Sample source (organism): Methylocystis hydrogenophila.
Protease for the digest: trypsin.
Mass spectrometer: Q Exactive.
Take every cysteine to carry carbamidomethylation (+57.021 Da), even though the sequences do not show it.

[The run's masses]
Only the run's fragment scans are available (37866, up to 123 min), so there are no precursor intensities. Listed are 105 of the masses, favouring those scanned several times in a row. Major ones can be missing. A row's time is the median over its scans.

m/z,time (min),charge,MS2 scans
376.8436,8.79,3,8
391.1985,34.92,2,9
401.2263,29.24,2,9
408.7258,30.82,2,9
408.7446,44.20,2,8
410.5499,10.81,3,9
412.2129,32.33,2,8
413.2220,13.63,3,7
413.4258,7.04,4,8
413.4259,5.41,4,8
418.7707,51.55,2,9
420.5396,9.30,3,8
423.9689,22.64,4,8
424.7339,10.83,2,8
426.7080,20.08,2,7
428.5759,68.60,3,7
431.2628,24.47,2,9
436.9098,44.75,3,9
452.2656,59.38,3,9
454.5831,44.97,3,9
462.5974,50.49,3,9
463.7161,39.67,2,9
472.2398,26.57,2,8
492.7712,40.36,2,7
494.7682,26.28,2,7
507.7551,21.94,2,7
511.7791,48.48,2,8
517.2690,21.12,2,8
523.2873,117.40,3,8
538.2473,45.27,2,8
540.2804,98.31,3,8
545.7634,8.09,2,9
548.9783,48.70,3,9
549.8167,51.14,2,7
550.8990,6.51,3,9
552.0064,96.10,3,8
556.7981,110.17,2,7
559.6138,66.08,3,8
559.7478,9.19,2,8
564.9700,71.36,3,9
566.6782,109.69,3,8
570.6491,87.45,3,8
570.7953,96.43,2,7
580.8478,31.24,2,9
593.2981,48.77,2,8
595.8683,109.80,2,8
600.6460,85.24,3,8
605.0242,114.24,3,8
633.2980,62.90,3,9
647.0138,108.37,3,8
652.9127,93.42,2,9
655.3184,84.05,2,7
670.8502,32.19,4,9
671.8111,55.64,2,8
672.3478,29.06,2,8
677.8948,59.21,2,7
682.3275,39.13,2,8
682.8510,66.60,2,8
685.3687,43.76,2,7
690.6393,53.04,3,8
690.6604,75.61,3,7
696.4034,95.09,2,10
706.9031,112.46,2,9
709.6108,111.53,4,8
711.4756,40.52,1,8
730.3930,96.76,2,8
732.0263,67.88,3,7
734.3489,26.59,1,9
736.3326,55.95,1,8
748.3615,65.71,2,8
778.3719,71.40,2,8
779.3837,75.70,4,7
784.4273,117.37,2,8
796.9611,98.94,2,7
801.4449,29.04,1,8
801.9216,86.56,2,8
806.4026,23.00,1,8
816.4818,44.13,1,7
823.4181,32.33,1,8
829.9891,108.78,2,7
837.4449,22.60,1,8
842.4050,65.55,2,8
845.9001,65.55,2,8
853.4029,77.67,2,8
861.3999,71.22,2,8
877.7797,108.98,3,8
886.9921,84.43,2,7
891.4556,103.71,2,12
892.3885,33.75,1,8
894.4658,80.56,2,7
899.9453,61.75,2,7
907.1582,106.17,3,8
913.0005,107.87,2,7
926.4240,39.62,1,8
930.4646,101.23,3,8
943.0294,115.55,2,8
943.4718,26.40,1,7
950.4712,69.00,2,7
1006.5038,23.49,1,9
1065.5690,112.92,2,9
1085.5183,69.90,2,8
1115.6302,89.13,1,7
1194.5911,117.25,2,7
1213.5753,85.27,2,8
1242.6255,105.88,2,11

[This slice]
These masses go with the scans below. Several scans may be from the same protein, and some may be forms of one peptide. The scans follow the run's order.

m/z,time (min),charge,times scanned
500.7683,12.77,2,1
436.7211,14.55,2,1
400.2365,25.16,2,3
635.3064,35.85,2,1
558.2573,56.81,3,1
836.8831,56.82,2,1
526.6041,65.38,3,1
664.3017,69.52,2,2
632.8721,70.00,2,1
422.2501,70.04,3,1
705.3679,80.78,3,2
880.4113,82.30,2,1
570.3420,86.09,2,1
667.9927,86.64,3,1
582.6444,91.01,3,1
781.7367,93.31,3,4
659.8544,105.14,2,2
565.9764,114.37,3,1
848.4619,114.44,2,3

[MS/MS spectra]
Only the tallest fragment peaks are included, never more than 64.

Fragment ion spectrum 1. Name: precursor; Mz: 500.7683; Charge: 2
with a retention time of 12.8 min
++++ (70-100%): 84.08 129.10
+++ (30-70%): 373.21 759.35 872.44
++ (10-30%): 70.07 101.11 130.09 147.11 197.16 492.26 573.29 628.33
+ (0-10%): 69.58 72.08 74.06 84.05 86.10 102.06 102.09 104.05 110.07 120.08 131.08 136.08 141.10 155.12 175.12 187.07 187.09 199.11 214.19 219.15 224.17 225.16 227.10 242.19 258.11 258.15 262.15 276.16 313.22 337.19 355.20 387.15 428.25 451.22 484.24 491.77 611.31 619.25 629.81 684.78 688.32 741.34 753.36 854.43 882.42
Best match: KLADAEPEK
Certainty: confident, 99%
Identified fragments: y1-H2O+ = 129.10, immonium K-NH3 = 84.08, y3+ = 373.21, y7+ = 759.35, y8+ = 872.44, y1+ = 147.11, parent-NH3++ = 492.26, immonium P = 70.07, b6+ = 628.33, y5+ = 573.29, y1-NH3+ = 130.09, a1+ = 101.11, y6+ = 688.32, immonium L/I = 86.10, b8+ = 854.43, internal EP = 227.10, b2+ = 242.19, b2-NH3+ = 225.16, internal EP-CO = 199.11, b6-NH3+ = 611.31, b2-H2O+ = 224.17, y3-H2O+ = 355.20, b4+ = 428.25, y2+ = 276.16, y4-H2O+ = 484.24, immonium E-H2O = 84.05, b3+ = 313.22, y2-H2O+ = 258.15, internal ADAE = 387.15, immonium E = 102.06, y7-H2O+ = 741.34, parent-H2O++ = 491.77, a2+ = 214.19, internal ADA = 258.11, internal AD = 187.07

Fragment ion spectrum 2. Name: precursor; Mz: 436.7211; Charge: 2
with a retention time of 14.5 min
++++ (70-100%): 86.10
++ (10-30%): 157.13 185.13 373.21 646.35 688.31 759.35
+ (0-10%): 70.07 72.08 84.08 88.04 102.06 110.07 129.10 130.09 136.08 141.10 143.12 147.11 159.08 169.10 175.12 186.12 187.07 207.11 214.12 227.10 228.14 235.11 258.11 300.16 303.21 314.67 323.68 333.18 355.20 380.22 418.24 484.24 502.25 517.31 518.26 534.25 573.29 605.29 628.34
Compared with scan 1, this peptide measures about 128.09 Da lighter. Shared peaks include that scan's y1+, y3+, y5+, y6+ and y7+. Moved by the same mass: scan 1's b3+ to 185.13 (b2+ here), b4+ to 300.16 (b3+ here).
Best match: LADAEPEK
Certainty: confident, 99%
Identified fragments: immonium L/I = 86.10, a2+ = 157.13, y3+ = 373.21, y6+ = 688.31, b2+ = 185.13, y7+ = 759.35, y1+ = 147.11, y5+ = 573.29, y1-H2O+ = 129.10, immonium K-NH3 = 84.08, internal EP = 227.10, immonium P = 70.07, y3-H2O+ = 355.20, internal AD = 187.07, b3+ = 300.16, immonium E = 102.06, y4-H2O+ = 484.24, internal ADA = 258.11, y1-NH3+ = 130.09, immonium D = 88.04, y4+ = 502.25, internal AD-CO = 159.08

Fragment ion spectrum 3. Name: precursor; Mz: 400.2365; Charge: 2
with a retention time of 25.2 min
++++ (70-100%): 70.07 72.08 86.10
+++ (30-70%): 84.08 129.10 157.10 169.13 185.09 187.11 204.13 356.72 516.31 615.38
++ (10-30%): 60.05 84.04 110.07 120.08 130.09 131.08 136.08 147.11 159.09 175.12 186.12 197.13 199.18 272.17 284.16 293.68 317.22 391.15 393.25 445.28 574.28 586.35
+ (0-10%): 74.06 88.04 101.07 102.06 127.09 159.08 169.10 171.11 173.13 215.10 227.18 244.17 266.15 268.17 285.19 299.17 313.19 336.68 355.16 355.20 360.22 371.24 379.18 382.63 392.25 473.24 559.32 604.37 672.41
Best match: SPVAGAIGK
Certainty: confident, 99%
Identified fragments: immonium L/I = 86.10, immonium P = 70.07, immonium V = 72.08, y6+ = 516.31, a2+ = 157.10, y1-H2O+ = 129.10, y8++ = 356.72, immonium K-NH3 = 84.08, b2+ = 185.09, internal PV-CO = 169.13, y7+ = 615.38, y2-NH3+ = 187.11, y2+ = 204.13, y1+ = 147.11, internal PV = 197.13, y5+ = 445.28, y1-NH3+ = 130.09, a1+ = 60.05, y2-H2O+ = 186.12, b3+ = 284.16, y3+ = 317.22, internal VAGA = 299.17, internal VA = 171.11, b3-H2O+ = 266.15, b4+ = 355.20, internal PVA = 268.17, internal AGAI = 313.19

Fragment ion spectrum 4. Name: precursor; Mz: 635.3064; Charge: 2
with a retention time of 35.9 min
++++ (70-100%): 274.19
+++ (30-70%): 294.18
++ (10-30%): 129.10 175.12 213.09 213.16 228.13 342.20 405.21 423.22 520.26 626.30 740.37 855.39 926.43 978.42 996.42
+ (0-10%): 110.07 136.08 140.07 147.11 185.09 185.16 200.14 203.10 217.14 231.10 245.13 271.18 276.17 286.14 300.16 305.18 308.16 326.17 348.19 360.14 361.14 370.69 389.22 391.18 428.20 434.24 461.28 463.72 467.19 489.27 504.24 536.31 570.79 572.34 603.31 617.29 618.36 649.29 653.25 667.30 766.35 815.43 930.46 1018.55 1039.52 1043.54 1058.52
Best match: ETLADHVDDVR
Certainty: confident, 99%
Identified fragments: y2+ = 274.19, parent-H2O++ = 626.30, b9+ = 996.42, y1+ = 175.12, y8+ = 926.43, y6+ = 740.37, y7+ = 855.39, b2-H2O+ = 213.09, y9++ = 520.26, b9-H2O+ = 978.42, b3-H2O+ = 326.17, y5+ = 603.31, y6++ = 370.69, y8++ = 463.72, immonium H = 110.07, b2+ = 231.10, y4+ = 504.24, internal DHVD = 467.19, y9+ = 1039.52, b6+ = 667.30, a2+ = 203.10, y7++ = 428.20, y3+ = 389.22, b6-H2O+ = 649.29, y10++ = 570.79, internal LAD = 300.16

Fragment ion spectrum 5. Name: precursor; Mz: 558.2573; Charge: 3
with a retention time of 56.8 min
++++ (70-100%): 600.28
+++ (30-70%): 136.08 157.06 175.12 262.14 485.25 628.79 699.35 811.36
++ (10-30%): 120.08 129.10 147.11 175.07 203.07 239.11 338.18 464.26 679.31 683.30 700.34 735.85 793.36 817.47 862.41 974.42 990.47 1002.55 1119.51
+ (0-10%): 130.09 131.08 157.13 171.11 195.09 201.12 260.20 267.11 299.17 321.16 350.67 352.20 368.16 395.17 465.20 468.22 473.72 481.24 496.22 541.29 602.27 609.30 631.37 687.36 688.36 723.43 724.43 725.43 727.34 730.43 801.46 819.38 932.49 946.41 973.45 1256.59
Best match: SDITHEQYVDFYR
Certainty: confident, 99%
Identified fragments: y4+ = 600.28, immonium Y = 136.08, y3+ = 485.25, y5+ = 699.35, b7+ = 811.36, y9++ = 628.79, y1+ = 175.12, y8+ = 1119.51, b2+ = 203.07, y6+ = 862.41, a2+ = 175.07, b8+ = 974.42, internal TH = 239.11, y10++ = 679.31, y7+ = 990.47, immonium F = 120.08, b6+ = 683.30, y11++ = 735.85, y2+ = 338.18, y2-NH3+ = 321.16, internal HE = 267.11, internal THE = 368.16, internal ITHE = 481.24, y3-NH3+ = 468.22, internal THEQ = 496.22, y11-NH3++ = 727.34, internal HEQ = 395.17, y7-NH3+ = 973.45, internal ITH = 352.20

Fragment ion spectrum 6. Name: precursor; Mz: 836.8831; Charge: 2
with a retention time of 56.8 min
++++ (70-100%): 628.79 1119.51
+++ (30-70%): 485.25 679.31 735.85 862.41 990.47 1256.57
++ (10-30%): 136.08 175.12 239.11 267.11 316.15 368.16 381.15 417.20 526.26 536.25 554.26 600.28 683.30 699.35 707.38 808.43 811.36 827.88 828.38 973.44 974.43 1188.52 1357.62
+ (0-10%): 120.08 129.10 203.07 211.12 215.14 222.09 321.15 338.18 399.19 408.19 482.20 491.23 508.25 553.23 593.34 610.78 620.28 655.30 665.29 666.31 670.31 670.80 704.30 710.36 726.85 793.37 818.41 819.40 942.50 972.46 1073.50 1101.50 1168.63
The same neutral mass as scan 5, at another charge and at about the same time. The peaks in common include that scan's y4+, y5+, y6+, y7+, y8+, y9++, y10++ and y11++.
Best match: SDITHEQYVDFYR
Certainty: confident, 99%
Identified fragments: y8+ = 1119.51, y9++ = 628.79, y3+ = 485.25, y7+ = 990.47, y9+ = 1256.57, y10++ = 679.31, y6+ = 862.41, y11++ = 735.85, parent-NH3++ = 828.38, b6+ = 683.30, y1+ = 175.12, y10+ = 1357.62, parent-H2O++ = 827.88, b5+ = 554.26, a5+ = 526.26, y4+ = 600.28, internal TH = 239.11, b4+ = 417.20, y5+ = 699.35, internal HE = 267.11, b7+ = 811.36, b5-H2O+ = 536.25, b8+ = 974.43, b10+ = 1188.52, b3+ = 316.15, y7-NH3+ = 973.44, internal THE = 368.16, immonium Y = 136.08, a6+ = 655.30, internal IT = 215.14, immonium F = 120.08, b2+ = 203.07, y12++ = 793.37, y2-NH3+ = 321.15, y8-H2O+ = 1101.50, y2+ = 338.18, y10-H2O++ = 670.31, y10-NH3++ = 670.80, b4-H2O+ = 399.19, y9-NH3++ = 620.28, internal TH-CO = 211.12, y11-H2O++ = 726.85, y7-H2O+ = 972.46, b6-H2O+ = 665.29

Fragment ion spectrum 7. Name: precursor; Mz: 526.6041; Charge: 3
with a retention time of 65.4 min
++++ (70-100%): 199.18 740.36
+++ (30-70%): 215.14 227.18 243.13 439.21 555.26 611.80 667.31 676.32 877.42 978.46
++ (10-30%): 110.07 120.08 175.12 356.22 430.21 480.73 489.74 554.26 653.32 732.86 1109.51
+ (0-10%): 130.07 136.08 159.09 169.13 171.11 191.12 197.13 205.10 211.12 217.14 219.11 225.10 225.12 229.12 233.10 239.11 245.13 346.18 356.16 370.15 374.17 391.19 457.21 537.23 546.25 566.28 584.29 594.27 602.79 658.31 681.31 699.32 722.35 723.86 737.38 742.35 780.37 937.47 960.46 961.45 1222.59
Best match: LLELMTHSVYSER
Certainty: confident, 99%
Identified fragments: a2+ = 199.18, y6+ = 740.36, y11++ = 676.32, y11-H2O++ = 667.31, y7+ = 877.42, internal LE = 243.13, y8+ = 978.46, y7++ = 439.21, b2+ = 227.18, y9++ = 555.26, y10++ = 611.80, internal LE-CO = 215.14, y12++ = 732.86, y4+ = 554.26, y8++ = 489.74, y5+ = 653.32, y1+ = 175.12, y9+ = 1109.51, immonium H = 110.07, b3+ = 356.22, y7-H2O++ = 430.21, y8-H2O++ = 480.73, y3+ = 391.19, internal TH = 239.11, y9-H2O++ = 546.25, y10-H2O++ = 602.79, internal ELM = 374.17, immonium Y = 136.08, internal ELM-H2O = 356.16, internal LM-CO = 217.14, y10+ = 1222.59, internal LE-H2O = 225.12, y12-H2O++ = 723.86, internal MT = 233.10, y6-H2O+ = 722.35, internal LM = 245.13, internal MT-CO = 205.10, internal HS = 225.10, internal TH-CO = 211.12, y8-H2O+ = 960.46, internal MTH = 370.15, internal LMT = 346.18, y4-NH3+ = 537.23

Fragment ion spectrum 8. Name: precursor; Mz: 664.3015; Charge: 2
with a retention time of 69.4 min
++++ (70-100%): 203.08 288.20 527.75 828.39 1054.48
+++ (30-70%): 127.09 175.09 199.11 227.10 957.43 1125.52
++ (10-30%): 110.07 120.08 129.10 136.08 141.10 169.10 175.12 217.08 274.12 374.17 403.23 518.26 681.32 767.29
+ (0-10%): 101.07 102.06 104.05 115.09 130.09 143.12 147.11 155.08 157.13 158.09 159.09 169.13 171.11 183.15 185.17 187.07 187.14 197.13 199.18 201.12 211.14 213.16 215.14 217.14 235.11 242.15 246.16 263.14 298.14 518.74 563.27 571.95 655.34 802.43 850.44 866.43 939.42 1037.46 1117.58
Best match: AMAPEFYDDLR
Certainty: confident, 99%
Identified fragments: y8+ = 1054.48, b2+ = 203.08, y2+ = 288.20, y8++ = 527.75, y6+ = 828.39, a2+ = 175.09, internal PE = 227.10, y7+ = 957.43, internal PE-CO = 199.11, y9+ = 1125.52, y5+ = 681.32, immonium F = 120.08, y1+ = 175.12, immonium Y = 136.08, b3+ = 274.12, internal AP-CO = 141.10, y3+ = 403.23, y4+ = 518.26, internal AP = 169.10, internal PEF = 374.17, internal PEFYDD = 767.29, y9++ = 563.27, internal APE = 298.14, immonium M = 104.05, immonium E = 102.06, y7-H2O+ = 939.42, y8-H2O++ = 518.74, y1-NH3+ = 158.09, y8-NH3+ = 1037.46

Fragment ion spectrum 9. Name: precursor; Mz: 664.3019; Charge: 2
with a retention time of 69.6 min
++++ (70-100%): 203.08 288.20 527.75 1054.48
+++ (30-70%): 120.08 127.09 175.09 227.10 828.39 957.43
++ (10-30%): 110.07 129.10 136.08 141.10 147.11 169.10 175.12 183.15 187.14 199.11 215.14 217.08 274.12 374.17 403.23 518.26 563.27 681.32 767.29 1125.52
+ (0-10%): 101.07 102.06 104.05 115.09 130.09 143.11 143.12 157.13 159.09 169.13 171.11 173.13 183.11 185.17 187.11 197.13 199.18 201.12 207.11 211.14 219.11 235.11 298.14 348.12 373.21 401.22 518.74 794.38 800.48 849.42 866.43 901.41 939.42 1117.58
The same precursor as scan 8 and at about the same time. Recurring here: that scan's y4+, y5+, y6+, y7+, y8+, y8++, y9+ and y9++.
Best match: AMAPEFYDDLR
Certainty: confident, 99%
Identified fragments: y8+ = 1054.48, b2+ = 203.08, y8++ = 527.75, y2+ = 288.20, a2+ = 175.09, y6+ = 828.39, internal PE = 227.10, y7+ = 957.43, immonium F = 120.08, y1+ = 175.12, internal PE-CO = 199.11, y9+ = 1125.52, y5+ = 681.32, immonium Y = 136.08, internal AP-CO = 141.10, internal PEF = 374.17, internal AP = 169.10, y3+ = 403.23, b3+ = 274.12, internal PEFYDD = 767.29, y9++ = 563.27, y4+ = 518.26, immonium E = 102.06, immonium M = 104.05, internal APE = 298.14, y7-H2O+ = 939.42, y8-H2O++ = 518.74

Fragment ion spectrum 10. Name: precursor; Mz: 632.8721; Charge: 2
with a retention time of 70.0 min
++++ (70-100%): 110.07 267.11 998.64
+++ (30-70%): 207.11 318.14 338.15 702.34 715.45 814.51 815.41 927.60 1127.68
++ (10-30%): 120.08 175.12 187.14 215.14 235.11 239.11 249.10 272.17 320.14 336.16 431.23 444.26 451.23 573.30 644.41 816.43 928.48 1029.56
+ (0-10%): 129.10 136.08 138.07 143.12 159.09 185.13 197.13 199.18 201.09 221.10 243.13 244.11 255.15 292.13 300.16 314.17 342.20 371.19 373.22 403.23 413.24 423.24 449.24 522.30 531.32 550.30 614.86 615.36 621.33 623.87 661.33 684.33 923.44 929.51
Best match: HEAIVALATALR
Certainty: confident, 99%
Identified fragments: immonium H = 110.07, y10+ = 998.64, b2+ = 267.11, y8+ = 814.51, y11+ = 1127.68, y7+ = 715.45, b3+ = 338.15, y9+ = 927.60, a2+ = 239.11, b3-H2O+ = 320.14, b4+ = 451.23, b2-H2O+ = 249.10, y1+ = 175.12, y6+ = 644.41, b5+ = 550.30, parent-H2O++ = 623.87, a4+ = 423.24, y5+ = 531.32, b8++ = 403.23, b6+ = 621.33, internal EA = 201.09, internal EAI = 314.17, internal AI = 185.13, a5+ = 522.30, internal EAIV = 413.24

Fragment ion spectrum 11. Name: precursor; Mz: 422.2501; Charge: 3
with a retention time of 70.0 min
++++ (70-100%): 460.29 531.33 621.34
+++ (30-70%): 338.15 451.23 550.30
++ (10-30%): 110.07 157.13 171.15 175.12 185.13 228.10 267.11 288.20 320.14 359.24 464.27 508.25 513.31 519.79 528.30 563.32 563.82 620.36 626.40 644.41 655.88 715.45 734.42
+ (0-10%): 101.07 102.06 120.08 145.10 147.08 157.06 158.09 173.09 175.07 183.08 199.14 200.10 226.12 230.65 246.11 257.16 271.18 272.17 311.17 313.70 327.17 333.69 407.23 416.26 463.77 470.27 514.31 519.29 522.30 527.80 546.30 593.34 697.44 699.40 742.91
The same neutral mass as scan 10, in a different charge state and at about the same time. Recurring here: scan 10's b3+, b4+, b5+, b6+, y1+, y5+, y6+ and y7+.
Best match: HEAIVALATALR
Certainty: confident, 99%
Identified fragments: y5+ = 531.33, y4+ = 460.29, b6+ = 621.34, b4+ = 451.23, b5+ = 550.30, b3+ = 338.15, y3+ = 359.24, y1+ = 175.12, y6+ = 644.41, y5-H2O+ = 513.31, b2+ = 267.11, immonium H = 110.07, internal AI-CO = 157.13, y7+ = 715.45, internal AI = 185.13, b7+ = 734.42, y6-H2O+ = 626.40, b3-H2O+ = 320.14, y2+ = 288.20, a6+ = 593.34, y6-H2O++ = 313.70, b6++ = 311.17, internal AT = 173.09, y2-NH3+ = 271.18, internal AT-CO = 145.10, a5+ = 522.30, b4++ = 226.12, y7-H2O+ = 697.44, y5-H2O++ = 257.16, y1-NH3+ = 158.09, y4++ = 230.65, immonium E = 102.06

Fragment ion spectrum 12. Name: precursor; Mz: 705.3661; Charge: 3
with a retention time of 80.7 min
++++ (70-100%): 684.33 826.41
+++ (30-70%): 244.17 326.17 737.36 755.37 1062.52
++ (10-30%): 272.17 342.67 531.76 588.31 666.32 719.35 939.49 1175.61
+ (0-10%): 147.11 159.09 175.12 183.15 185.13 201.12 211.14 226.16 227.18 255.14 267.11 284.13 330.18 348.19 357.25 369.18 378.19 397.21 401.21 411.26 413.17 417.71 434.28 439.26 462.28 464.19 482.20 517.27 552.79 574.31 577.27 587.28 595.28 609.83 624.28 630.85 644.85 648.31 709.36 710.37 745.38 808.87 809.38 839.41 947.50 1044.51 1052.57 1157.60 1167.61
Best match: EHSGAIAAPIDLIAAPGEEPR
Certainty: confident, 99%
Identified fragments: y6+ = 684.33, y8+ = 826.41, b8+ = 737.36, internal PID = 326.17, y7+ = 755.37, b11+ = 1062.52, b12+ = 1175.61, y2+ = 272.17, b11++ = 531.76, y6++ = 342.67, b12++ = 588.31, y9+ = 939.49, b7+ = 666.32, b8-H2O+ = 719.35, y5+ = 587.28, b6+ = 595.28, internal PIDL = 439.26, internal APID = 397.21, internal PI-CO = 183.15, y11+ = 1167.61, b5+ = 482.20, b7-H2O+ = 648.31, b13++ = 644.85, internal PGEE = 413.17, y1+ = 175.12, y3+ = 401.21, b9++ = 417.71, b11-H2O+ = 1044.51, b2+ = 267.11, y10+ = 1052.57, internal PI = 211.14, internal AI = 185.13, b8++ = 369.18, y8-NH3+ = 809.38, y7++ = 378.19, a8+ = 709.36, b6-H2O+ = 577.27, b10+ = 947.50, b5-H2O+ = 464.19, y2-NH3+ = 255.14, b12-H2O+ = 1157.60, internal PGE = 284.13, internal LI = 227.18

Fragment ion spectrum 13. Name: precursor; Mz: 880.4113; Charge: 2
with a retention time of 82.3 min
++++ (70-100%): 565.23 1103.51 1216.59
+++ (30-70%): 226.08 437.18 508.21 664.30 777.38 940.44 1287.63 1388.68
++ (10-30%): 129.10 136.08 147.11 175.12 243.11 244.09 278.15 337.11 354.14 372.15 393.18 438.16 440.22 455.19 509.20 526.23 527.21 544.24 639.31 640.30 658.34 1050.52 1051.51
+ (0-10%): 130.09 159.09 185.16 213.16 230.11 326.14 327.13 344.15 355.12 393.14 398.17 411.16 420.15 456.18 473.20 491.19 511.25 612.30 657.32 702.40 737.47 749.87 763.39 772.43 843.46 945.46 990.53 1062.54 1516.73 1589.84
Best match: ENQTAIYYLVGDDMK
Certainty: confident, 99%
Identified fragments: y9+ = 1103.51, y5+ = 565.23, y10+ = 1216.59, y8+ = 940.44, y11+ = 1287.63, y7+ = 777.38, y6+ = 664.30, y12+ = 1388.68, b2-H2O+ = 226.08, b5-H2O+ = 526.23, b3-H2O+ = 354.14, b4-H2O+ = 455.19, y2+ = 278.15, b2+ = 244.09, immonium Y = 136.08, internal IYY = 440.22, y1-H2O+ = 129.10, internal NQ = 243.11, y3+ = 393.18, b3+ = 372.15, y1+ = 147.11, b5+ = 544.24, b6-H2O+ = 639.31, b5-NH3+ = 527.21, internal QT = 230.11, internal AIYY = 511.25, b3-NH3+ = 355.12, internal LV-CO = 185.16, internal LV = 213.16, internal YY = 327.13, b4-NH3+ = 456.18, y1-NH3+ = 130.09, b4+ = 473.20, a3+ = 344.15, y13+ = 1516.73, b6+ = 657.32, y13-H2O++ = 749.87

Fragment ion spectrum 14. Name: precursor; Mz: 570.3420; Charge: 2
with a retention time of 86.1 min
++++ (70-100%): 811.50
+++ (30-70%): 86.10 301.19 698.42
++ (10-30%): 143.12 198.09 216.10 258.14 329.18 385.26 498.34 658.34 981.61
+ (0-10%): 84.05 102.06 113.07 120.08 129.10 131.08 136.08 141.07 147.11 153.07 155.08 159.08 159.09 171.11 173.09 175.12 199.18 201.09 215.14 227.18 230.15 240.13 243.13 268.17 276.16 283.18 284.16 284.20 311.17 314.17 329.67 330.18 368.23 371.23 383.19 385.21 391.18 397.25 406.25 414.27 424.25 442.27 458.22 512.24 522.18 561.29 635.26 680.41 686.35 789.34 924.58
Best match: no confident match
Several fragments fit a peptide of similar m/z: DGGYEITAELPGLDEK, 3+, precursor 569.61. Ions: y1+ = 147.11, y2+ = 276.16, y3+ = 391.18, b5+ = 522.18, y5+ = 561.29, b6+ = 635.26, y6+ = 658.34

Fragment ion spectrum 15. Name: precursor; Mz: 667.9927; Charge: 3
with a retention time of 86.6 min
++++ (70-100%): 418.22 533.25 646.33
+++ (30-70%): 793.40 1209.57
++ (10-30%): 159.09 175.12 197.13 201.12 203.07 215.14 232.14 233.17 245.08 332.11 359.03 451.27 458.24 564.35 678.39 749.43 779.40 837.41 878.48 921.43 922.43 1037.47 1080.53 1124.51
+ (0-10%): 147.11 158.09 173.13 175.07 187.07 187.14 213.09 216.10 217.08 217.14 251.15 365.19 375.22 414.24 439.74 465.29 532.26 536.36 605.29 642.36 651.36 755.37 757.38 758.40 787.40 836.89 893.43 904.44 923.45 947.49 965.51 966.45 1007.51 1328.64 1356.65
Best match: not identified

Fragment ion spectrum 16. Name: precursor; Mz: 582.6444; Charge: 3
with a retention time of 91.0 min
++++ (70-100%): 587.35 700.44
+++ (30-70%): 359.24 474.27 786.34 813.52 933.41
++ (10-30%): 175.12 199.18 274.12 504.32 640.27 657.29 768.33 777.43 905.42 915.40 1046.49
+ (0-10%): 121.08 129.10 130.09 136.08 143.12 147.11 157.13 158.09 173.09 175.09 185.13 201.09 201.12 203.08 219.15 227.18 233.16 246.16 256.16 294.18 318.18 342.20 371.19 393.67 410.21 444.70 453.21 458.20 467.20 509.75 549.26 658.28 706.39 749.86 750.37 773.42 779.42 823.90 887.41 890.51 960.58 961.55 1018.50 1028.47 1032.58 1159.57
Best match: EAARDDQFLLLDLAR
Certainty: confident, 99%
Identified fragments: y6+ = 700.44, y5+ = 587.35, b8+ = 933.41, y4+ = 474.27, b7+ = 786.34, y3+ = 359.24, y7+ = 813.52, b9+ = 1046.49, y1+ = 175.12, b7-H2O+ = 768.33, b8-H2O+ = 915.40, a8+ = 905.42, internal LL-CO = 199.18, b6-H2O+ = 640.27, b6+ = 658.28, a9+ = 1018.50, internal LL = 227.18, internal LLD = 342.20, b9-H2O+ = 1028.47, b8++ = 467.20, internal LA = 185.13, b7++ = 393.67, internal LA-CO = 157.13, y8+ = 960.58, y5++ = 294.18, y2+ = 246.16, b8-H2O++ = 458.20, b10+ = 1159.57, a2+ = 173.09, y1-NH3+ = 158.09, y13++ = 773.42, b4-H2O+ = 410.21, b2+ = 201.09

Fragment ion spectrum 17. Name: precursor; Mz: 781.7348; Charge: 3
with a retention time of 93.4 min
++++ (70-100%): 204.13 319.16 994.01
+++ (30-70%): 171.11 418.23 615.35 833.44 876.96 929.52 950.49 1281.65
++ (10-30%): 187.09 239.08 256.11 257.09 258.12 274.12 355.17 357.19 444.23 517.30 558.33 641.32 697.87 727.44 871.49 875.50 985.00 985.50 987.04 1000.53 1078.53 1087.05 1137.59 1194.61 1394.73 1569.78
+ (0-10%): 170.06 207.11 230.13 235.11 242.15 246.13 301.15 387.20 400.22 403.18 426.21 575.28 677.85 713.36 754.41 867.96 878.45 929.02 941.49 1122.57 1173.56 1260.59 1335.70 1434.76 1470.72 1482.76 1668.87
Best match: not identified

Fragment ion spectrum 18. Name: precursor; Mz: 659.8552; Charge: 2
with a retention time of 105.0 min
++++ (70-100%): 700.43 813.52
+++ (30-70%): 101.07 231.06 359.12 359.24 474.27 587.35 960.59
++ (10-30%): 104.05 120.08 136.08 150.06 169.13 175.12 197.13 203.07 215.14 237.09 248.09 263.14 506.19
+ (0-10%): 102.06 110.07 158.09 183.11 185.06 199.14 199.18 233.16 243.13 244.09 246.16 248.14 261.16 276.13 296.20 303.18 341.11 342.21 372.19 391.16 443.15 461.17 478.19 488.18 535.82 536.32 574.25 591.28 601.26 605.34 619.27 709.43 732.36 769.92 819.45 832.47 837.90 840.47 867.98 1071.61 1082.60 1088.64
Against scan 16, the neutral mass is about 427.22 Da lighter. Recurring here: that scan's y1+, y2+, y3+, y4+, y5+, y6+, y7+ and y8+. Shifted by that mass: that scan's b6+ to 231.06 (b2+ here), b7+ to 359.12 (b3+ here), b8+ to 506.19 (b4+ here), b9+ to 619.27 (b5+ here), b10+ to 732.36 (b6+ here).
Best match: DDQFLLLDLAR
Certainty: confident, 99%
Identified fragments: y6+ = 700.43, y7+ = 813.52, y8+ = 960.59, y5+ = 587.35, b3+ = 359.12, immonium Q = 101.07, y4+ = 474.27, y3+ = 359.24, b2+ = 231.06, b4+ = 506.19, y1+ = 175.12, immonium F = 120.08, a2+ = 203.07, b3-H2O+ = 341.11, b5+ = 619.27, y2+ = 246.16, y9-H2O++ = 535.82, internal DQ = 244.09, y9-NH3++ = 536.32, a4+ = 478.19, internal QF-CO = 248.14, internal FL-CO = 233.16, internal QF = 276.13, y9-NH3+ = 1071.61, internal FL = 261.16, b4-H2O+ = 488.18, y6-NH3++ = 342.21, y9+ = 1088.64, a5+ = 591.28, b5-H2O+ = 601.26, y1-NH3+ = 158.09, b6+ = 732.36, internal DQF = 391.16

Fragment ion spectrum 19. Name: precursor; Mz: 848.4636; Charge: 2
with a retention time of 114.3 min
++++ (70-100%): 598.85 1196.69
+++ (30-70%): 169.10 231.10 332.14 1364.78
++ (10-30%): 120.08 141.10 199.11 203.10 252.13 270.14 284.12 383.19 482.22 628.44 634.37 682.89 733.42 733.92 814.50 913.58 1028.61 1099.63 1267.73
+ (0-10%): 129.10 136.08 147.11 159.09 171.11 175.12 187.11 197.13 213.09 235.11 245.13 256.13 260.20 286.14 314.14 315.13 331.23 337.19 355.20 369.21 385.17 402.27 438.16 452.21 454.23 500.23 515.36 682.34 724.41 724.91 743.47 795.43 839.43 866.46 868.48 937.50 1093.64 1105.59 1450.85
Best match: TEATPPADVADLLAALK
Certainty: tentative, 55%
Close rivals: TETAPPADVADLLAALK [tentative, 45%]
The order of two neighbouring residues is in doubt.
Identified fragments (first sequence): y12++ = 598.85, y12+ = 1196.69, b2+ = 231.10, internal PA = 169.10, internal ATP = 270.14, y8+ = 814.50, internal PA-CO = 141.10, a2+ = 203.10, y10+ = 1028.61, y15++ M+1 = 733.92, y15++ = 733.42, b3-H2O+ = 284.12, y11+ = 1099.63, internal ATP-H2O = 252.13, internal TP = 199.11, y9+ = 913.58, internal PADV = 383.19, y6+ = 628.44, b5-H2O+ = 482.22, b4-H2O+ = 385.17, y7+ = 743.47, y1-H2O+ = 129.10, y2+ = 260.20, y15-NH3++ = 724.91, y4+ = 402.27, b5+ = 500.23, y1+ = 147.11, y15-H2O++ = 724.41, internal PADVA = 454.23, b2-H2O+ = 213.09, internal VA = 171.11, y5+ = 515.36, internal ADV = 286.14, y3+ = 331.23

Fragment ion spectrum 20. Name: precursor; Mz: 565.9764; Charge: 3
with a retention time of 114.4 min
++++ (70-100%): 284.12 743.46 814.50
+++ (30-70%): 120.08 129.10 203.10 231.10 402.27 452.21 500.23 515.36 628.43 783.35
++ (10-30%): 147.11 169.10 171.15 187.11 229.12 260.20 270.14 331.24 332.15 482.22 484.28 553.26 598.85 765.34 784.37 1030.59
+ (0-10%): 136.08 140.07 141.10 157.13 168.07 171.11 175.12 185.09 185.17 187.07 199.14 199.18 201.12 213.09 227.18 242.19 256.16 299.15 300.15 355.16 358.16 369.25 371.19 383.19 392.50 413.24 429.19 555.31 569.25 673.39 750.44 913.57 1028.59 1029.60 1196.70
Best match: TEATPPADVADLLAALK
Certainty: confident, 98%
Identified fragments: y8+ = 814.50, y7+ = 743.46, b3-H2O+ = 284.12, b5+ = 500.23, b2+ = 231.10, y1-H2O+ = 129.10, y5+ = 515.36, y6+ = 628.43, b8+ = 783.35, a2+ = 203.10, y4+ = 402.27, y1+ = 147.11, internal ATP = 270.14, y2+ = 260.20, y12++ = 598.85, b5-H2O+ = 482.22, b8-H2O+ = 765.34, internal PA = 169.10, internal DL = 229.12, y3+ = 331.24, internal ADLL = 413.24, internal PA-CO = 141.10, y9+ = 913.57, y10+ M+1 = 1029.60, internal PADVAD = 569.25, y12+ = 1196.70, internal LL-CO = 199.18, y10+ = 1028.59, internal ADL = 300.15, internal VA = 171.11, internal PADV = 383.19, internal LL = 227.18, y2-H2O+ = 242.19, internal LAA = 256.16, internal DL-CO = 201.12, b2-H2O+ = 213.09, internal AD = 187.07

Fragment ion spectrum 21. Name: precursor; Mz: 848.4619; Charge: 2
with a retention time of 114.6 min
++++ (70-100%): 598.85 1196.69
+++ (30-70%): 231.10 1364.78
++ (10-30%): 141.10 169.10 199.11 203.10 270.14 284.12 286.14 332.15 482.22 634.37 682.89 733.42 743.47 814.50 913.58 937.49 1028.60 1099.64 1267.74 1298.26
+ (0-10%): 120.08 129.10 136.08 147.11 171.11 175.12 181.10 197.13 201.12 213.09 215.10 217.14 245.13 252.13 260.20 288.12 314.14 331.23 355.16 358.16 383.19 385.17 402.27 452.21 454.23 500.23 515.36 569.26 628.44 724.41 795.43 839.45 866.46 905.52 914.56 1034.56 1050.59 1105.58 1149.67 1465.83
The same neutral mass as scan 20, at another charge and at about the same time. Recurring here: that scan's y5+, y6+, y7+, y8+, y9+, y10+, y12+ and y12++.
Best match: TEATPPADVADLLAALK
Certainty: leaning, 75%
Close rivals: TETAPPADVADLLAALK [doubtful, 20%]
The order of two neighbouring residues is in doubt.
Identified fragments (first sequence): y12++ = 598.85, y12+ = 1196.69, b2+ = 231.10, y15++ = 733.42, internal PA = 169.10, internal ATP = 270.14, y8+ = 814.50, y10+ = 1028.60, internal PA-CO = 141.10, a2+ = 203.10, internal TP = 199.11, internal ADV = 286.14, b3-H2O+ = 284.12, y11+ = 1099.64, y9+ = 913.58, b5-H2O+ = 482.22, y7+ = 743.47, y6+ = 628.44, b5+ = 500.23, y15-H2O++ = 724.41, internal PADV = 383.19, internal ATP-H2O = 252.13, internal PADVA = 454.23, y1+ = 147.11, y4+ = 402.27, b4-H2O+ = 385.17, internal DV = 215.10, y3+ = 331.23, y15+ = 1465.83, y1-H2O+ = 129.10, y5+ = 515.36, internal VA = 171.11, y2+ = 260.20, internal PADVAD = 569.26, internal TP-H2O = 181.10, b2-H2O+ = 213.09, parent-H2O++ = 839.45

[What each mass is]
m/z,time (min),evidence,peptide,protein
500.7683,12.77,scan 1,KLADAEPEK,htpG
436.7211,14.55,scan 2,LADAEPEK,htpG
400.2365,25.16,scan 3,SPVAGAIGK,htpG
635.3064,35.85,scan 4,ETLADHVDDVR,a variant or close relative of htpG
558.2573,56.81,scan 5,SDITHEQYVDFYR,htpG
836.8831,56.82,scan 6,SDITHEQYVDFYR,htpG
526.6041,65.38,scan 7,LLELMTHSVYSER,htpG
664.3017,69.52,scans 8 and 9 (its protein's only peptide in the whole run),AMAPEFYDDLR,Sphingolipid delta4-desaturase N-terminal domain-containing protein (A0A9W6LTG4) (rests on one peptide)
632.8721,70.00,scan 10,HEAIVALATALR,htpG
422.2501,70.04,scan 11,HEAIVALATALR,htpG
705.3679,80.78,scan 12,EHSGAIAAPIDLIAAPGEEPR,htpG
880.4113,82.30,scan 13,ENQTAIYYLVGDDMK,htpG
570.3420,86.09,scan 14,unassigned,-
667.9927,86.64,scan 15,unassigned,-
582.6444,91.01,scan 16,EAARDDQFLLLDLAR,htpG
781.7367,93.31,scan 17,unassigned,-
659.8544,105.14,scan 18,DDQFLLLDLAR,htpG
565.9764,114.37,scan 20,TEATPPADVADLLAALK,a variant or close relative of htpG
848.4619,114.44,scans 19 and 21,TEATPPADVADLLAALK (uncertain),"a variant or close relative of htpG, if the peptide is right"

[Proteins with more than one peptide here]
- Scans 1, 2, 3, 4, 5, 6, 7, 10, 11, 12, 13, 16, 18 and 20: 12 peptides of Chaperone protein HtpG (htpG, A0A3G8M6X8, Methylocystis rosea) or of its close relatives. Scans 19 and 21 may belong here too.